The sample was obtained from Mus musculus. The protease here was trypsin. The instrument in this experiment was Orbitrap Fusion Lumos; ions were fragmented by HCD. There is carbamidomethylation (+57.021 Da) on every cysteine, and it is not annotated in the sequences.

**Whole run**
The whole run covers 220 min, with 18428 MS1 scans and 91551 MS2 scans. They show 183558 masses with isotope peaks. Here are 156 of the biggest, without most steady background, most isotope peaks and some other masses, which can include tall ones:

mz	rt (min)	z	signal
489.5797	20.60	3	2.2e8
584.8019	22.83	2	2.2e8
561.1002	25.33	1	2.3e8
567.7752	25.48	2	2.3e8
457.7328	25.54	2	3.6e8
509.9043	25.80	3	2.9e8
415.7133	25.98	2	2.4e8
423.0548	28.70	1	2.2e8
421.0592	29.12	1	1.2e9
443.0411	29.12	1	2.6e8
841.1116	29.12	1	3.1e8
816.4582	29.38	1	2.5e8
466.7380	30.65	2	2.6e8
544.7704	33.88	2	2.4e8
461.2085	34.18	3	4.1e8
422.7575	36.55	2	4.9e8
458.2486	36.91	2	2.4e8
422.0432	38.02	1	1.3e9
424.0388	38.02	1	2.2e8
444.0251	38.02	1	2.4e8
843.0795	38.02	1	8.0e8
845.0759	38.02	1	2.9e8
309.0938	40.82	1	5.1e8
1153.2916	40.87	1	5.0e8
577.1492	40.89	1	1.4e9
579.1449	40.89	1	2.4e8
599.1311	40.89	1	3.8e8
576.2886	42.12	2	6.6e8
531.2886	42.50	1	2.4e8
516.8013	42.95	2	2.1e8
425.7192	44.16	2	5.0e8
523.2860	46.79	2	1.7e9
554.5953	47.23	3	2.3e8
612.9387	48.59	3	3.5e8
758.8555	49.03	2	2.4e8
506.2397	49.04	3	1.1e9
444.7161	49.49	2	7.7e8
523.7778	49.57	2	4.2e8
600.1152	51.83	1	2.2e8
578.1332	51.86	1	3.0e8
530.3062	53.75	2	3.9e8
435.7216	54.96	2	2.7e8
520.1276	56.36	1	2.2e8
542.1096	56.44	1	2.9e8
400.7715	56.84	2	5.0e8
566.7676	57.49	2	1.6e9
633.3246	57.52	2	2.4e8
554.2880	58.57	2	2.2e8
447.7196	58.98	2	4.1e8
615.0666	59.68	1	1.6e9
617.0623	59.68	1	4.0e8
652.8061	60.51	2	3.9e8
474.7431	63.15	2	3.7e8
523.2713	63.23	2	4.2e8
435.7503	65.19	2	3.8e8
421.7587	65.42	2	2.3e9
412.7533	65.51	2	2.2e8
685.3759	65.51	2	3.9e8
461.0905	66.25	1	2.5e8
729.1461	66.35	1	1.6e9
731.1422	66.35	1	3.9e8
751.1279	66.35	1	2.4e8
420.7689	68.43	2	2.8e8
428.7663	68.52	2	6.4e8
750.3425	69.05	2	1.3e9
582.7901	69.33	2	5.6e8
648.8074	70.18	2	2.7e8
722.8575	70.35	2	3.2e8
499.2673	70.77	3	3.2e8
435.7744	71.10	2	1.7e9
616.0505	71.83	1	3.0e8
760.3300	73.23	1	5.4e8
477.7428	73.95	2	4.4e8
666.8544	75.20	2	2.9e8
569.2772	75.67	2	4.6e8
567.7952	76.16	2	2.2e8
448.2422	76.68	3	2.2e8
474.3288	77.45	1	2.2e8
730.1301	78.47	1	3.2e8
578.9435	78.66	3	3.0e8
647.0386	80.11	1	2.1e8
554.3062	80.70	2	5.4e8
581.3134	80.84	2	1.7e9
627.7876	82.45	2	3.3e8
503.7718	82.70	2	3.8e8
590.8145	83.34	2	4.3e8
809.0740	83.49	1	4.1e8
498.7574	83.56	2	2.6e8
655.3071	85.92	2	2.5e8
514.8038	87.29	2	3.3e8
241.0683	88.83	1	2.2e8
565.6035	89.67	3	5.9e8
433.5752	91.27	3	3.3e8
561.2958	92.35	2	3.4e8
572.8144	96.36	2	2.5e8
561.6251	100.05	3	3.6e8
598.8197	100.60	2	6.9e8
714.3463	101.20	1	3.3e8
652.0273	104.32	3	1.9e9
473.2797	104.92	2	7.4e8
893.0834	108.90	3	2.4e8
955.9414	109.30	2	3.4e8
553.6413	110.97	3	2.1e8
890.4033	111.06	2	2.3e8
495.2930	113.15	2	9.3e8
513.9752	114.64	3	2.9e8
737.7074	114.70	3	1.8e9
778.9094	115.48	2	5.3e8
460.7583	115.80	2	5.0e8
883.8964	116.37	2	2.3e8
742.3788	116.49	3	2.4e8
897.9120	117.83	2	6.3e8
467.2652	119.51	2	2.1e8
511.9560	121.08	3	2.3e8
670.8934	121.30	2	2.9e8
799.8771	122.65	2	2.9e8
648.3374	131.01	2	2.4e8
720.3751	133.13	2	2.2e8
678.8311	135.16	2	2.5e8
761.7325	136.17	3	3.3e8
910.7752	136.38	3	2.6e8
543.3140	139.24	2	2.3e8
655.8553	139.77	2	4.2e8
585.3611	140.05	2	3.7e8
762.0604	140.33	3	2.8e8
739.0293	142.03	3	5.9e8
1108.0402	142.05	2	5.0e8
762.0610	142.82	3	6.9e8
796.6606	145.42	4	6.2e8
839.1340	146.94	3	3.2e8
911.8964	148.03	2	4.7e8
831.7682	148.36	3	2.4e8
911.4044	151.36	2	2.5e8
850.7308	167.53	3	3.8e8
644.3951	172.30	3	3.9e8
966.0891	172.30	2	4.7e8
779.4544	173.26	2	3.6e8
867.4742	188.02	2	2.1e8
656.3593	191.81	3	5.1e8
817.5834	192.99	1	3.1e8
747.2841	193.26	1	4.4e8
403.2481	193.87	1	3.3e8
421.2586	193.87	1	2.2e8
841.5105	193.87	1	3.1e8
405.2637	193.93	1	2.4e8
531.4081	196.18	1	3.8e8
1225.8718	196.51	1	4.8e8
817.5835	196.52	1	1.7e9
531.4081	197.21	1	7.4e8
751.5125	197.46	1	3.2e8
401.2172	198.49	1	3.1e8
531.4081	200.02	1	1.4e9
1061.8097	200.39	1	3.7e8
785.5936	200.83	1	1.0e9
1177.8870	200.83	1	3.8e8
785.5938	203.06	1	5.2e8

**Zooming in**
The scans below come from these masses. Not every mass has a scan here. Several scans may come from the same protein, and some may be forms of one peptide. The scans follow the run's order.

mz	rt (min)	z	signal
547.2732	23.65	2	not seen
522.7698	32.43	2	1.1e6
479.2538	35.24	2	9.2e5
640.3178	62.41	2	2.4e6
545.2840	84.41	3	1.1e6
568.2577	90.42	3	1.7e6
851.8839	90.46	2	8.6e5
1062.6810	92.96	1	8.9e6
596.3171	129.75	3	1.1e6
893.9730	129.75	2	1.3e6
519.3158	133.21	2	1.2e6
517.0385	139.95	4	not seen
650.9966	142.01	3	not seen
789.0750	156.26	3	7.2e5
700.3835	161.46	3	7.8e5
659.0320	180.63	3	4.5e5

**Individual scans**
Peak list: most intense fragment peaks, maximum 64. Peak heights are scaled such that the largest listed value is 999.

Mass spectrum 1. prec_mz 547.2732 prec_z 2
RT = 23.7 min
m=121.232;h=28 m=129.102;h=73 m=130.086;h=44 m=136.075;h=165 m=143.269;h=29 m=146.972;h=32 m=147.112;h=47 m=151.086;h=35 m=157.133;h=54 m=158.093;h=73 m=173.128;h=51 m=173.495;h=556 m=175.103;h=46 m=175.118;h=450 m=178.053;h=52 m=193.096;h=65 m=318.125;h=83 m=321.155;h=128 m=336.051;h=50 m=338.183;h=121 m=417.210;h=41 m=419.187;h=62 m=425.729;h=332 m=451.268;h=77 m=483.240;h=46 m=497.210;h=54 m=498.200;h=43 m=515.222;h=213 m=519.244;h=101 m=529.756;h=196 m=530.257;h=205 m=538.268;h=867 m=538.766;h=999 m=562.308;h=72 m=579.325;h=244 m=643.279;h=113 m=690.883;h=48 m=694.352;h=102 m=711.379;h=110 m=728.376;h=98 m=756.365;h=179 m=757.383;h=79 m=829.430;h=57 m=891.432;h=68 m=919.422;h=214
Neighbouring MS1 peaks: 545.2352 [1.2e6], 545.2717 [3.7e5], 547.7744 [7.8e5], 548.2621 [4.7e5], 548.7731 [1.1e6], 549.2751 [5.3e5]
Fragment ions:
- y(1) +R, 175.118
- y(2) +Y, 338.183
- y(3) +I, 451.268
- y(4) +Q, 579.325
- y(5) +D, 694.352
- y(6)++ +R, 425.729
- y(7)++ +D, 483.240
- b(4), 515.222
- b(5) +Q, 643.279
- b(6) +I, 756.365
- b(7) +Y, 919.422
- y(1)-NH3, 158.093
- y(2)-NH3, 321.155
- y(6)-NH3++, 417.210
- b(4)-H2O, 497.210
- b(4)-NH3, 498.200
- a(7), 891.432
- p-H2O++, 538.268
- p-NH3++, 538.766
- Imm-Y, 136.075
Suggested sequence: QDRDQIYR
Chance of being right: 99%
Protein: Transformer-2 protein homolog beta (Tra2b, P62996)

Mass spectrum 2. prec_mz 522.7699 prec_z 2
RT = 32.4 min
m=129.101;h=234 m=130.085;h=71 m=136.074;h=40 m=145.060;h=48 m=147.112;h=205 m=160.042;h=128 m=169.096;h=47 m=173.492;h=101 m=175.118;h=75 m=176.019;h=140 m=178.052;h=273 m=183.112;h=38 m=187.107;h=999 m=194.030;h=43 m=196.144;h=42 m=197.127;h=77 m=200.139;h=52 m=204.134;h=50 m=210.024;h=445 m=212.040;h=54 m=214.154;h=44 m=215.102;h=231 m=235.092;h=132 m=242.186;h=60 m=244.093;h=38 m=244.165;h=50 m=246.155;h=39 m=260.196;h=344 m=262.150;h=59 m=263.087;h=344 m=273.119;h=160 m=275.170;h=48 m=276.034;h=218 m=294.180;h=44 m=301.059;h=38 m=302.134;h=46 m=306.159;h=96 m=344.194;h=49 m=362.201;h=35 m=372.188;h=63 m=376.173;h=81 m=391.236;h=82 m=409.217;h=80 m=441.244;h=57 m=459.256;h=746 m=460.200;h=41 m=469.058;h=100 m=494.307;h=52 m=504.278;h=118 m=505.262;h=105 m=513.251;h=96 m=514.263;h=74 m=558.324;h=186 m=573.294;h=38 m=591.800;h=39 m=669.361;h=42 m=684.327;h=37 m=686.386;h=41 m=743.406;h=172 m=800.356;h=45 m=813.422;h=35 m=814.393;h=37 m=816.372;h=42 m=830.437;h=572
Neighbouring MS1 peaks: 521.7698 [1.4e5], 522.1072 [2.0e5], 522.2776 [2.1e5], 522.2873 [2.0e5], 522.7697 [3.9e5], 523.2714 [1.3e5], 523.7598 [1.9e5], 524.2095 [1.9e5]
Fragment ions:
- y(1) +K, 147.112
- y(2) +G, 204.134
- y(3) +A, 275.170
- y(4) +S, 362.201
- y(5) +P, 459.256
- y(6) +V, 558.324
- y(7) +Q, 686.386
- y(8) +G, 743.406
- y(9) +S, 830.437
- b(2) +DV, 215.102
- b(3) +S, 302.134
- y(1)-H2O, 129.101
- y(1)-NH3, 130.085
- y(4)-H2O, 344.194
- y(5)-H2O, 441.244
- y(7)-NH3, 669.361
- a(2), 187.107
- p-NH3++, 514.263
- internal SG, 145.060
- internal VP, 197.127
- internal SGQ, 273.119
- internal VSGQ, 372.188
Suggested sequence: DVSGQVPSAGK
Chance of being right: 99%
Protein: Chloride channel CLIC-like protein 1 (Clcc1, Q99LI2)

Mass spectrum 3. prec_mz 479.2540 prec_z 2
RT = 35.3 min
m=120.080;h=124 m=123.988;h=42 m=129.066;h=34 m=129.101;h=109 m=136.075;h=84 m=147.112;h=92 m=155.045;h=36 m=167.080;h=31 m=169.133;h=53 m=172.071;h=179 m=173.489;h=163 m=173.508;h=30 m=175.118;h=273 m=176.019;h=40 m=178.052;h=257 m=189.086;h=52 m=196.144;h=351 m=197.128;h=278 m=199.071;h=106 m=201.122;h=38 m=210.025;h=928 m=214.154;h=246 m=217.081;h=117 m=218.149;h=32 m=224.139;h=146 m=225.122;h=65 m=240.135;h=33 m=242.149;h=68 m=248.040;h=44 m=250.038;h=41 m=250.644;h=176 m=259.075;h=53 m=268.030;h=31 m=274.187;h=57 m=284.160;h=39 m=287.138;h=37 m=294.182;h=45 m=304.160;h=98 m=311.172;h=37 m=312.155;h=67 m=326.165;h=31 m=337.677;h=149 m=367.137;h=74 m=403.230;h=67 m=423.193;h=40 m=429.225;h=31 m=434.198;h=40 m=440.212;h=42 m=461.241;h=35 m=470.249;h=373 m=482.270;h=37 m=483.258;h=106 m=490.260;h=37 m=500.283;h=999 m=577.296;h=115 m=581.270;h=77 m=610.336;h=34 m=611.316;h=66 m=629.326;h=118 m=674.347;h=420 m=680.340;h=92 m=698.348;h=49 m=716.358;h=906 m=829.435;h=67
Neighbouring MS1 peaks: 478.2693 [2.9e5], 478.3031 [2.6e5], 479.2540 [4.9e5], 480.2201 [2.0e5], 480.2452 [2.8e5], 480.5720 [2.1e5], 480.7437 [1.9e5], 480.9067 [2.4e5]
Fragment ions:
- y(1) +R, 175.118
- y(2) +E, 304.160
- y(3) +V, 403.230
- y(4) +P, 500.283
- y(4)++, 250.644
- y(5) +E, 629.326
- y(6) +S, 716.358
- y(7) +L, 829.435
- b(2) +QL, 242.149
- y(2)-NH3, 287.138
- y(4)-H2O, 482.270
- y(4)-NH3, 483.258
- y(5)-H2O, 611.316
- y(6)-H2O, 698.348
- b(2)-H2O, 224.139
- b(2)-NH3, 225.122
- b(3)-H2O, 311.172
- b(3)-NH3, 312.155
- b(4)-H2O, 440.212
- a(2), 214.154
- p-H2O++, 470.249
- internal PV-CO, 169.133
- internal SE-CO, 189.086
- internal PV, 197.128
- internal SE-H2O, 199.071
- internal LS, 201.122
- internal SE, 217.081
Suggested sequence: QLSEPVER
Chance of being right: 99%
Protein: La-related protein 4B (Larp4b, Q6A0A2)

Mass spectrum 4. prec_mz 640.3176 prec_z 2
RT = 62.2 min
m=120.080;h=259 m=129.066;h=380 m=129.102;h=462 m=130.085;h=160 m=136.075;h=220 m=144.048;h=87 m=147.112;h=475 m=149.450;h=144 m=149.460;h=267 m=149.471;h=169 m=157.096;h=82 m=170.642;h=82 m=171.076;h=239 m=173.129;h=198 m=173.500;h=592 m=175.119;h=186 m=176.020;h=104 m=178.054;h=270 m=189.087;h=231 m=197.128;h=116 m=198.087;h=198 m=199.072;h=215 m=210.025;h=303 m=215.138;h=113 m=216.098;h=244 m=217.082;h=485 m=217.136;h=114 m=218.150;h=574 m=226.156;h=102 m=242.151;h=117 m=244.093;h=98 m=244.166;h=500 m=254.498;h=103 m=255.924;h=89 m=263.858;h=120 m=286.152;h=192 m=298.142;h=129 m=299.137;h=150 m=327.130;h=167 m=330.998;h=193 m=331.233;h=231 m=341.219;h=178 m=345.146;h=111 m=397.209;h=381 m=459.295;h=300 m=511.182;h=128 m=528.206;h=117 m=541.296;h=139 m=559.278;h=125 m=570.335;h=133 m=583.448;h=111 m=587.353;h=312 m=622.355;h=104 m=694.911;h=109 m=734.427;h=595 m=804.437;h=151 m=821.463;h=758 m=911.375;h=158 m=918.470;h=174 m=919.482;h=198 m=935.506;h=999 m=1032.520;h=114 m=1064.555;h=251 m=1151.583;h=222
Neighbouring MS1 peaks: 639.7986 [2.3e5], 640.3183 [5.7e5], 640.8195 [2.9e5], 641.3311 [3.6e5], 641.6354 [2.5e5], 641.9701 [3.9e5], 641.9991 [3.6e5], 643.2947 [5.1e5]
Fragment ions:
- y(1) +K, 147.112
- y(2) +A, 218.150
- y(3) +L, 331.233
- y(4) +Q, 459.295
- y(5) +Q, 587.353
- y(6) +F, 734.427
- y(7) +S, 821.463
- y(8) +N, 935.506
- y(9) +E, 1064.555
- y(10) +S, 1151.583
- b(2) +GA, 129.066
- b(3) +S, 216.098
- b(4) +E, 345.146
- y(1)-H2O, 129.102
- y(1)-NH3, 130.085
- y(5)-NH3, 570.335
- y(7)-NH3, 804.437
- y(8)-NH3, 918.470
- b(3)-H2O, 198.087
- b(4)-H2O, 327.130
- b(6)-H2O, 528.206
- internal SE-CO, 189.087
- internal SE-H2O, 199.072
- internal SE, 217.082
- internal QL, 242.151
- internal EN, 244.093
- Imm-F, 120.080
Suggested sequence: GASENSFQQLAK
Chance of being right: 99%
Protein: GTP-binding protein (Ifi47, Q61635)

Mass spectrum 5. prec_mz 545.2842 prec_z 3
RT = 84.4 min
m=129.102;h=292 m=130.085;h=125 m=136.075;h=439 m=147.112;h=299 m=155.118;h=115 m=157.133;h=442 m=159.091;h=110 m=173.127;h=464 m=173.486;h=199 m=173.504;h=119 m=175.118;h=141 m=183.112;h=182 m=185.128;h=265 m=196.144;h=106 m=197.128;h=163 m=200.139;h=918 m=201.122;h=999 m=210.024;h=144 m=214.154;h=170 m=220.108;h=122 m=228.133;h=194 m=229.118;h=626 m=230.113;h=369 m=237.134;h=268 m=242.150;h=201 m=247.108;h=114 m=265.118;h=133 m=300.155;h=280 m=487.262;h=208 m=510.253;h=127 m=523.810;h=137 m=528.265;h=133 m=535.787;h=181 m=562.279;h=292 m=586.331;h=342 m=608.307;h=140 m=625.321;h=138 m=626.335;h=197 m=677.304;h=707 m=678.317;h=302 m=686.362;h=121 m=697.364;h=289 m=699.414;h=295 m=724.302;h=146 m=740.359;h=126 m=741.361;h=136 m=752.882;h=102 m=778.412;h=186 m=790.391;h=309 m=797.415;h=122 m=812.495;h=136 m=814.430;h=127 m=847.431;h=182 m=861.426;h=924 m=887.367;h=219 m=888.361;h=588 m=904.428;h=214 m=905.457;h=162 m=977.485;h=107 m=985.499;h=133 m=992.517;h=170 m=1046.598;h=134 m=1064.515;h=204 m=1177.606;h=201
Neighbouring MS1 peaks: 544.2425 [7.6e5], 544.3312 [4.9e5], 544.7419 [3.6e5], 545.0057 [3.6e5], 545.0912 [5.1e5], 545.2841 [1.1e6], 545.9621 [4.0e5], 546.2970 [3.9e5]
Fragment ions:
- y(1) +K, 147.112
- y(6), 686.362
- y(8) +YQ, 977.485
- y(9) +S, 1064.515
- y(10) +L, 1177.606
- b(2) +NI, 228.133
- y(1)-H2O, 129.102
- y(1)-NH3, 130.085
- a(2), 200.139
- Imm-Y, 136.075
Suggested sequence: NITQLSYQSHMALK
Chance of being right: 99%
Protein: Type II inositol 1,4,5-trisphosphate 5-phosphatase (Inpp5b, Q8K337)
Probable second peptide in the scan: LQM[Oxidation]EAPHIIVGTPGR, charge 3, m/z 545.63; its peaks: y(1) 175.118, b(2) 242.150, y(5) 487.262, y(6) 586.331, y(7) 699.414, y(8) 812.495

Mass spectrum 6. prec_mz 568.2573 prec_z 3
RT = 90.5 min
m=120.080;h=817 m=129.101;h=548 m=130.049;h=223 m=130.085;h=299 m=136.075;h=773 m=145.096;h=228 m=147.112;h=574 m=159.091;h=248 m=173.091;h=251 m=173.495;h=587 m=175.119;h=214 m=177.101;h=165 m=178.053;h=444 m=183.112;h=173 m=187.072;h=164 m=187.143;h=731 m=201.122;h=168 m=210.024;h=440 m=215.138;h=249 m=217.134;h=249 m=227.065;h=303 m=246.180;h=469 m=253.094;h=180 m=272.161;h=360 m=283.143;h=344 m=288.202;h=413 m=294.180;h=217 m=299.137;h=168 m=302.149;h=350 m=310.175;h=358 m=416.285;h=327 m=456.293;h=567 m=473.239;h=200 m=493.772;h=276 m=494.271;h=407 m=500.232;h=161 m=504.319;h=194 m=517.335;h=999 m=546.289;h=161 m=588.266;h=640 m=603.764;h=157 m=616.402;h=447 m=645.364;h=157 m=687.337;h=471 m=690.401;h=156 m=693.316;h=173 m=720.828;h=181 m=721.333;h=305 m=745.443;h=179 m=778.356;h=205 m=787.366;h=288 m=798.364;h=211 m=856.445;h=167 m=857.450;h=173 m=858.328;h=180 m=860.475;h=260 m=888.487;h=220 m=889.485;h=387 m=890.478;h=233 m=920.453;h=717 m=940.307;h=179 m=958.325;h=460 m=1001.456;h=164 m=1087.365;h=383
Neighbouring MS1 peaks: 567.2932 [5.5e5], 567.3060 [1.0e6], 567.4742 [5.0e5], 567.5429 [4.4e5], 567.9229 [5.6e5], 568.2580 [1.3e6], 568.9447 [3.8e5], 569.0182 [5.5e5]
Fragment ions:
- y(1) +K, 147.112
- y(2) +V, 246.180
- y(4) +AV, 416.285
- y(5) +T, 517.335
- y(6) +V, 616.402
- y(7) +E, 745.443
- y(8) +D, 860.475
- y(14)++, 787.366
- b(1) +[Acetyl]-S, 130.049
- b(8), 958.325
- b(9) +E, 1087.365
- y(1)-H2O, 129.101
- y(1)-NH3, 130.085
- y(13)-NH3++, 721.333
- y(14)-H2O++, 778.356
- b(2)-H2O, 227.065
- b(8)-H2O, 940.307
- internal VTA, 272.161
Suggested sequence: [Acetyl]-SDQDHSMDEVTAVVK
Chance of being right: 99%
Protein: Transcription factor Sp1 (Sp1, O89090)

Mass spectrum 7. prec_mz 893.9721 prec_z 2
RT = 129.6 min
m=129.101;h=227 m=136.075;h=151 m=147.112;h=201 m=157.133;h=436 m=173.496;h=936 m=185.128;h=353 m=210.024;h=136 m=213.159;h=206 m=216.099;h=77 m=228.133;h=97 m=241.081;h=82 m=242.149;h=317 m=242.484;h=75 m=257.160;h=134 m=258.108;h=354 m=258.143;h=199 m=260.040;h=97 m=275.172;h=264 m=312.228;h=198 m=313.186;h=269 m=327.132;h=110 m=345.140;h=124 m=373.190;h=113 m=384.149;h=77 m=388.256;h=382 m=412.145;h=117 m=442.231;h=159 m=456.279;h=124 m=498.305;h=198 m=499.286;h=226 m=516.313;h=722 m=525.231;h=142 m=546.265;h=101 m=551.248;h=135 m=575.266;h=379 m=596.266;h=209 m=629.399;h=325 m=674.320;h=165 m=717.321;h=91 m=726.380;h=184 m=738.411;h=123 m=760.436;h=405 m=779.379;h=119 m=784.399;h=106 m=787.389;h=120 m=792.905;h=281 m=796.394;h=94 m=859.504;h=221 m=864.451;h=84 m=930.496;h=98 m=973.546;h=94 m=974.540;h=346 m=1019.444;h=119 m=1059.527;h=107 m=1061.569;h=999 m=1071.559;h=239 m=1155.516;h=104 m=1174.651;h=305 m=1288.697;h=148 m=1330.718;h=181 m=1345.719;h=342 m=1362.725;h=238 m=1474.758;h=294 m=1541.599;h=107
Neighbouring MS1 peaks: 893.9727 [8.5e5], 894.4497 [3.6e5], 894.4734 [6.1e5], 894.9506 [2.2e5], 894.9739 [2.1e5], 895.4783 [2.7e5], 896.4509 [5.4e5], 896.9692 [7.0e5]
Fragment ions:
- y(1) +K, 147.112
- y(2) +Q, 275.172
- y(3) +I, 388.256
- y(4) +Q, 516.313
- y(5) +I, 629.399
- y(6) +M, 760.436
- y(7) +V, 859.504
- y(8) +D, 974.540
- y(9) +S, 1061.569
- y(10) +L, 1174.651
- y(11) +N, 1288.697
- y(12) +G, 1345.719
- y(13) +E, 1474.758
- b(2) +AL, 185.128
- b(3) +Q, 313.186
- b(4) +E, 442.231
- b(7) +GNL, 726.380
- y(1)-H2O, 129.101
- y(2)-H2O, 257.160
- y(2)-NH3, 258.143
- y(4)-H2O, 498.305
- y(4)-NH3, 499.286
- y(14)-H2O++, 792.905
- b(6)-NH3, 596.266
- b(8)-NH3, 796.394
- a(2), 157.133
- internal NL, 228.133
- internal LQ, 242.149
- internal QE, 258.108
- internal MIQ, 373.190
Suggested sequence: ALQEGNLSDVMIQIQK
Chance of being right: 99%
Protein: GTP-binding protein (Ifi47, Q61635)

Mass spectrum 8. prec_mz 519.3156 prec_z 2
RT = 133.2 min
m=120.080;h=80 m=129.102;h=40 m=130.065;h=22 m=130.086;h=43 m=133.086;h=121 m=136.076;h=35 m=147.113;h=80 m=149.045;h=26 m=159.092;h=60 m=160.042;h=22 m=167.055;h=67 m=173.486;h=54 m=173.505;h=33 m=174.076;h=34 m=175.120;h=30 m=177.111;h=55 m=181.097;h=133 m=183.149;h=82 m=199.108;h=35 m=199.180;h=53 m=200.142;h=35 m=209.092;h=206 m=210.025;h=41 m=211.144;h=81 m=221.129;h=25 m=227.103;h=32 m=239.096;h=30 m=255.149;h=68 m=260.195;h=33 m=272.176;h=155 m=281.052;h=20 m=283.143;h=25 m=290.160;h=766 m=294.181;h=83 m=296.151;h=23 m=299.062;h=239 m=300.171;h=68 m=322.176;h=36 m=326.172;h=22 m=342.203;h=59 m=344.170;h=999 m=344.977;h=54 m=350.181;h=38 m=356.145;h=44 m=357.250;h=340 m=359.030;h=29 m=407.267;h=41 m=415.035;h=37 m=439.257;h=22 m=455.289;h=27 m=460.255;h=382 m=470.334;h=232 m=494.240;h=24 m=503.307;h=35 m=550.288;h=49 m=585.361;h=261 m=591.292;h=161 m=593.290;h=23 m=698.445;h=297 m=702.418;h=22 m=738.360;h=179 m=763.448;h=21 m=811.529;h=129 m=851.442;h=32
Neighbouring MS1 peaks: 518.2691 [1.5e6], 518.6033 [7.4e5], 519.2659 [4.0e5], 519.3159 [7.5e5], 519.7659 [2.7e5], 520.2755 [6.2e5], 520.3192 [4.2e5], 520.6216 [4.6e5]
Fragment ions:
- y(1) +K, 147.113
- y(2) +L, 260.195
- y(3) +P, 357.250
- y(4) +L, 470.334
- y(5) +D, 585.361
- y(6) +L, 698.445
- y(7) +I, 811.529
- b(2) +EP, 227.103
- y(1)-H2O, 129.102
- y(1)-NH3, 130.086
- b(2)-H2O, 209.092
- b(3)-H2O, 322.176
- b(5)-H2O, 550.288
- a(2), 199.108
- internal DLP, 326.172
- internal ILD, 342.203
- internal PILD, 439.257
- internal ILDL, 455.289
Suggested sequence: EPILDLPLK
Chance of being right: 99%
Protein: Type II inositol 1,4,5-trisphosphate 5-phosphatase (Inpp5b, Q8K337)

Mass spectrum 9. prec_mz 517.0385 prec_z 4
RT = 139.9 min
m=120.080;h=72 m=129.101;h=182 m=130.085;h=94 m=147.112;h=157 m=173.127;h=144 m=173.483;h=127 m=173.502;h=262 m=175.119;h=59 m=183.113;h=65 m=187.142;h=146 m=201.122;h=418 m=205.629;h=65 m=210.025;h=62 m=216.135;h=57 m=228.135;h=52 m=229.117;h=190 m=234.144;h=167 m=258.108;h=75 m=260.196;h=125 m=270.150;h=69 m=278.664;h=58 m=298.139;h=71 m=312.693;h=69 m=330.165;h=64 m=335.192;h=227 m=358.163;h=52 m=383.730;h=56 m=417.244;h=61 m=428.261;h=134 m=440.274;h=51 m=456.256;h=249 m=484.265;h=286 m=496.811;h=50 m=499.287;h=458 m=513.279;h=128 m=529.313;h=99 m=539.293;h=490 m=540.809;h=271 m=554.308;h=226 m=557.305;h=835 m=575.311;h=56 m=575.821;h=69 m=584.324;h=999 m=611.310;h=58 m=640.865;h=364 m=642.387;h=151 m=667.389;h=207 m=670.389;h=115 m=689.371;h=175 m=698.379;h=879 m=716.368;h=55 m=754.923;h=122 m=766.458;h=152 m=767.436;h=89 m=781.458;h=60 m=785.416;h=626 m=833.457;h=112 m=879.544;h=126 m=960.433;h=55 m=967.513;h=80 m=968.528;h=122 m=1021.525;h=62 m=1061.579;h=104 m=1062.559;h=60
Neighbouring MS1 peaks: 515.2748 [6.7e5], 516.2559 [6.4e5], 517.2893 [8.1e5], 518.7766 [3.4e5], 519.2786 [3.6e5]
Fragment ions:
- y(1) +R, 175.119
- y(3) +LE, 417.244
- y(4) +H, 554.308
- y(5) +L, 667.389
- y(6) +V, 766.458
- y(6)++, 383.730
- y(7) +L, 879.544
- y(7)++, 440.274
- y(8)++ +I, 496.811
- y(15)+++, 584.324
- b(2) +LN, 228.135
- b(7), 716.368
- y(17)-H2O++, 967.513
- b(3)-NH3, 298.139
Suggested sequence: LNSGKDTIEDILVLHLER
Chance of being right: 99%
Protein: Type II inositol 1,4,5-trisphosphate 5-phosphatase (Inpp5b, Q8K337)

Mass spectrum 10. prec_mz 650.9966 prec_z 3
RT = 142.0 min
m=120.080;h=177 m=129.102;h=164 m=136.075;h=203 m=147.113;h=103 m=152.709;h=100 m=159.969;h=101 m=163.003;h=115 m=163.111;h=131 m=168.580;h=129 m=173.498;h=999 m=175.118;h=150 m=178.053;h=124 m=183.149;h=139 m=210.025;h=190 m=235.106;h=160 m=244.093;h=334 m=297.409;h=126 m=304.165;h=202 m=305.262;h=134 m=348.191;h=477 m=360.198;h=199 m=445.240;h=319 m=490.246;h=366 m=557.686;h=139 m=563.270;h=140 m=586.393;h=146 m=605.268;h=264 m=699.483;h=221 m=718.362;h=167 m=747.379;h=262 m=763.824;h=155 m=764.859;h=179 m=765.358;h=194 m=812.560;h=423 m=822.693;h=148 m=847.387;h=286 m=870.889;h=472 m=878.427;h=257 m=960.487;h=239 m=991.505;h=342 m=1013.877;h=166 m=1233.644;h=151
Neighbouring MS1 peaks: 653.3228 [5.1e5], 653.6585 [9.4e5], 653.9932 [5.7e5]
Fragment ions:
- y(1) +R, 175.118
- y(4) +MPS, 490.246
- y(5) +D, 605.268
- y(6) +L, 718.362
- y(7) +E, 847.387
- y(8) +L, 960.487
- b(6), 747.379
- b(7) +M, 878.427
- b(8) +L, 991.505
- b(10) +LE, 1233.644
- Imm-Y, 136.075
Suggested sequence: YRAENIMLLELDMPSR
Chance of being right: 99%
Protein: Kinesin-like protein KIF3B (Kif3b, Q61771)

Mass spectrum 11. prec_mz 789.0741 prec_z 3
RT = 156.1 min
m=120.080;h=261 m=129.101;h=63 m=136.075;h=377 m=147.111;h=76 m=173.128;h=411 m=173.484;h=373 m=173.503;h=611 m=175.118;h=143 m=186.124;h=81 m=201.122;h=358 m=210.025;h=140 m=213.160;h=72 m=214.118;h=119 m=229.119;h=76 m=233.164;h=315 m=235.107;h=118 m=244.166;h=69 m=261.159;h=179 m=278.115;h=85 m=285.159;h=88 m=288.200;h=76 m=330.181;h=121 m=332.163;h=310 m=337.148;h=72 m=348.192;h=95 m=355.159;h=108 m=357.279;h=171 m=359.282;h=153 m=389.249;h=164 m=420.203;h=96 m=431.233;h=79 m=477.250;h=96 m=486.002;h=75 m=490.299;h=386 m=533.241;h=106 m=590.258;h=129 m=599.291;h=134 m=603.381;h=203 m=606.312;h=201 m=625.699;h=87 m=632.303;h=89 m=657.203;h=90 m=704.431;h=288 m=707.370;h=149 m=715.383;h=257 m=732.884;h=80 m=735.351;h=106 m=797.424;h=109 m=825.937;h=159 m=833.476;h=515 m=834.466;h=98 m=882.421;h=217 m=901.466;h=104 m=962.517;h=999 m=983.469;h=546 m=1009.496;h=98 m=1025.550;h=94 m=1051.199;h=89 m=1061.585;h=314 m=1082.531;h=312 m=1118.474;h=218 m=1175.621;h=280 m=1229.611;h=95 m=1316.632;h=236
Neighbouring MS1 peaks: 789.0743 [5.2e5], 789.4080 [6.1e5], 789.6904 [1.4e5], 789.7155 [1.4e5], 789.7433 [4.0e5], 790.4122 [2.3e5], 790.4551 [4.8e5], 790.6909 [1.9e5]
Fragment ions:
- y(1) +R, 175.118
- y(2) +L, 288.200
- y(3) +T, 389.249
- y(4) +T, 490.299
- y(5) +L, 603.381
- y(6) +T, 704.431
- y(7) +E, 833.476
- y(8) +E, 962.517
- y(9) +V, 1061.585
- y(10) +N, 1175.621
- y(14)++, 797.424
- y(15)++ +G, 825.937
- b(2) +TV, 201.122
- b(3) +M, 332.163
- b(4) +V, 431.233
- b(7) +ANV, 715.383
- y(3)-H2O++, 186.124
- b(6)-NH3, 599.291
- b(11)-H2O, 1009.496
- a(2), 173.128
- internal NV, 214.118
- internal VE, 229.119
- internal YN, 278.115
- internal PASYNV, 632.303
- Imm-Y, 136.075
Suggested sequence: TVMVANVGPASYNVEETLTTLR
Chance of being right: 99%
Protein: Kinesin-like protein KIF3B (Kif3b, Q61771)

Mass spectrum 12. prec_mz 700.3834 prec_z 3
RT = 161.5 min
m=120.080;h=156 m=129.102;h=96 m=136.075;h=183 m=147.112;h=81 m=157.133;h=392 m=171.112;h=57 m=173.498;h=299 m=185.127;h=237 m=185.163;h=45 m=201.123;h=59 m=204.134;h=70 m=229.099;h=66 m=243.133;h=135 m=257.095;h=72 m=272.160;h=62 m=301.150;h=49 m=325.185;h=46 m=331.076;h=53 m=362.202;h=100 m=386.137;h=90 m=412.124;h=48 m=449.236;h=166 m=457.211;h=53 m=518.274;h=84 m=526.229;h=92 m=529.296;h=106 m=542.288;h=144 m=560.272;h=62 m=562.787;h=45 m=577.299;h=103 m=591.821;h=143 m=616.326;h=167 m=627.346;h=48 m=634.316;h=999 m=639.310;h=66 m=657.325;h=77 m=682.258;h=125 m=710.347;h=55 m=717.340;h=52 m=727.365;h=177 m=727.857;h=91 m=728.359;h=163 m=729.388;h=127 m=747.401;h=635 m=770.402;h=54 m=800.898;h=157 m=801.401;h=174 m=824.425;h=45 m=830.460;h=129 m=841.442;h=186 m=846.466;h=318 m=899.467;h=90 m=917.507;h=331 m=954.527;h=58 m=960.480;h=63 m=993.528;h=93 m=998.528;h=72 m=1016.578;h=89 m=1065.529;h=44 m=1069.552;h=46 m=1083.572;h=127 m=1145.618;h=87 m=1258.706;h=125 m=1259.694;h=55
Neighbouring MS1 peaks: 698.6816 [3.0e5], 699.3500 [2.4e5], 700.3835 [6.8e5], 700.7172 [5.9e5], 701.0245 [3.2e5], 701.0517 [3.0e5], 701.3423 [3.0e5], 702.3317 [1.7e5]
Fragment ions:
- y(1) +K, 147.112
- y(2) +G, 204.134
- y(4) +GT, 362.202
- y(5) +S, 449.236
- y(6) +Q, 577.299
- y(7) +G, 634.316
- y(8) +I, 747.401
- y(9) +V, 846.466
- y(10) +A, 917.507
- y(11) +V, 1016.578
- y(12) +E, 1145.618
- y(13) +L, 1258.706
- b(2) +AI, 185.127
- b(3) +S, 272.160
- b(7), 657.325
- b(8) +A, 728.359
- b(9) +I, 841.442
- b(10) +L, 954.527
- b(11) +E, 1083.572
- y(1)-H2O, 129.102
- y(6)-NH3, 560.272
- y(8)-H2O, 729.388
- b(4)-H2O, 325.185
- b(7)-H2O, 639.310
- b(8)-H2O, 710.347
- b(9)-NH3, 824.425
- a(2), 157.133
- internal VA, 171.112
- internal IS, 201.123
- internal LE, 243.133
Suggested sequence: AISAAENAILEVAVIGQSGTGK
Chance of being right: 99%
Protein: GTP-binding protein (Ifi47, Q61635)

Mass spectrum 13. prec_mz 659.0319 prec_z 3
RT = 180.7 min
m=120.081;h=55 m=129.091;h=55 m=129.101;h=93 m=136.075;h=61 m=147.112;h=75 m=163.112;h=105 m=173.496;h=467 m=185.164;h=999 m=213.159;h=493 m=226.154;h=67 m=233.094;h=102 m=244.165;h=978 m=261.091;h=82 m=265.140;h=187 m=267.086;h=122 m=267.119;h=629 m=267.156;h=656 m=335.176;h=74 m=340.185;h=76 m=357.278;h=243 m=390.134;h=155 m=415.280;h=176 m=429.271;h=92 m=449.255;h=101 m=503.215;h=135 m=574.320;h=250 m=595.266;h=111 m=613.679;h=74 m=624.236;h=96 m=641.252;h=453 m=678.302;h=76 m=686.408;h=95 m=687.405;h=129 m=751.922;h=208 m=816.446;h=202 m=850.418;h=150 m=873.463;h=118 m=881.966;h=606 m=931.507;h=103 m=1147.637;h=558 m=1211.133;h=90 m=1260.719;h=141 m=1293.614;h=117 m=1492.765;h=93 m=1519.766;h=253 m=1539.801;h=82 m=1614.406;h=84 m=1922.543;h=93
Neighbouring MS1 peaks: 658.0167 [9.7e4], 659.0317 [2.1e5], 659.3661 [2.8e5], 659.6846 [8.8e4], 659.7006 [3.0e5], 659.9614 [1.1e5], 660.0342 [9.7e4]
Fragment ions: -
Suggested sequence: no reliable match

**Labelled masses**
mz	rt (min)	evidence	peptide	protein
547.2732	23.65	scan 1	QDRDQIYR	Tra2b
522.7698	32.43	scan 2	DVSGQVPSAGK	Clcc1
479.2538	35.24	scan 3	QLSEPVER	Larp4b
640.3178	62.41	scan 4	GASENSFQQLAK	Ifi47
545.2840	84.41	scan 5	NITQLSYQSHMALK	Inpp5b
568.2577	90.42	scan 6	[Acetyl]-SDQDHSMDEVTAVVK	Sp1
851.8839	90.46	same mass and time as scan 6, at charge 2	[Acetyl]-SDQDHSMDEVTAVVK	Sp1
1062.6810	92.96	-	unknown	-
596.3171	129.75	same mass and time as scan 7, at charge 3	ALQEGNLSDVMIQIQK	Ifi47
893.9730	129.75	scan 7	ALQEGNLSDVMIQIQK	Ifi47
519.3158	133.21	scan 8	EPILDLPLK	Inpp5b
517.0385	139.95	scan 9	LNSGKDTIEDILVLHLER	Inpp5b
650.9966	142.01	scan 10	YRAENIMLLELDMPSR	Kif3b
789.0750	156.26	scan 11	TVMVANVGPASYNVEETLTTLR	Kif3b
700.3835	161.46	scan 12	AISAAENAILEVAVIGQSGTGK	Ifi47
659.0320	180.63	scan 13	unknown	-

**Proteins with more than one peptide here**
- Scans 4, 7 and 12: 3 peptides of GTP-binding protein (Ifi47, Q61635). These scans cover residues 11-22 and 50-87 of its 420 residues.
- Scans 5, 8 and 9: 3 peptides of Type II inositol 1,4,5-trisphosphate 5-phosphatase (Inpp5b, Q8K337). These scans cover residues 612-625, 750-767 and 796-804 of its 993 residues.
- Scans 10 and 11: 2 peptides of Kinesin-like protein KIF3B (Kif3b, Q61771). These scans cover residues 311-332 and 655-670 of its 747 residues.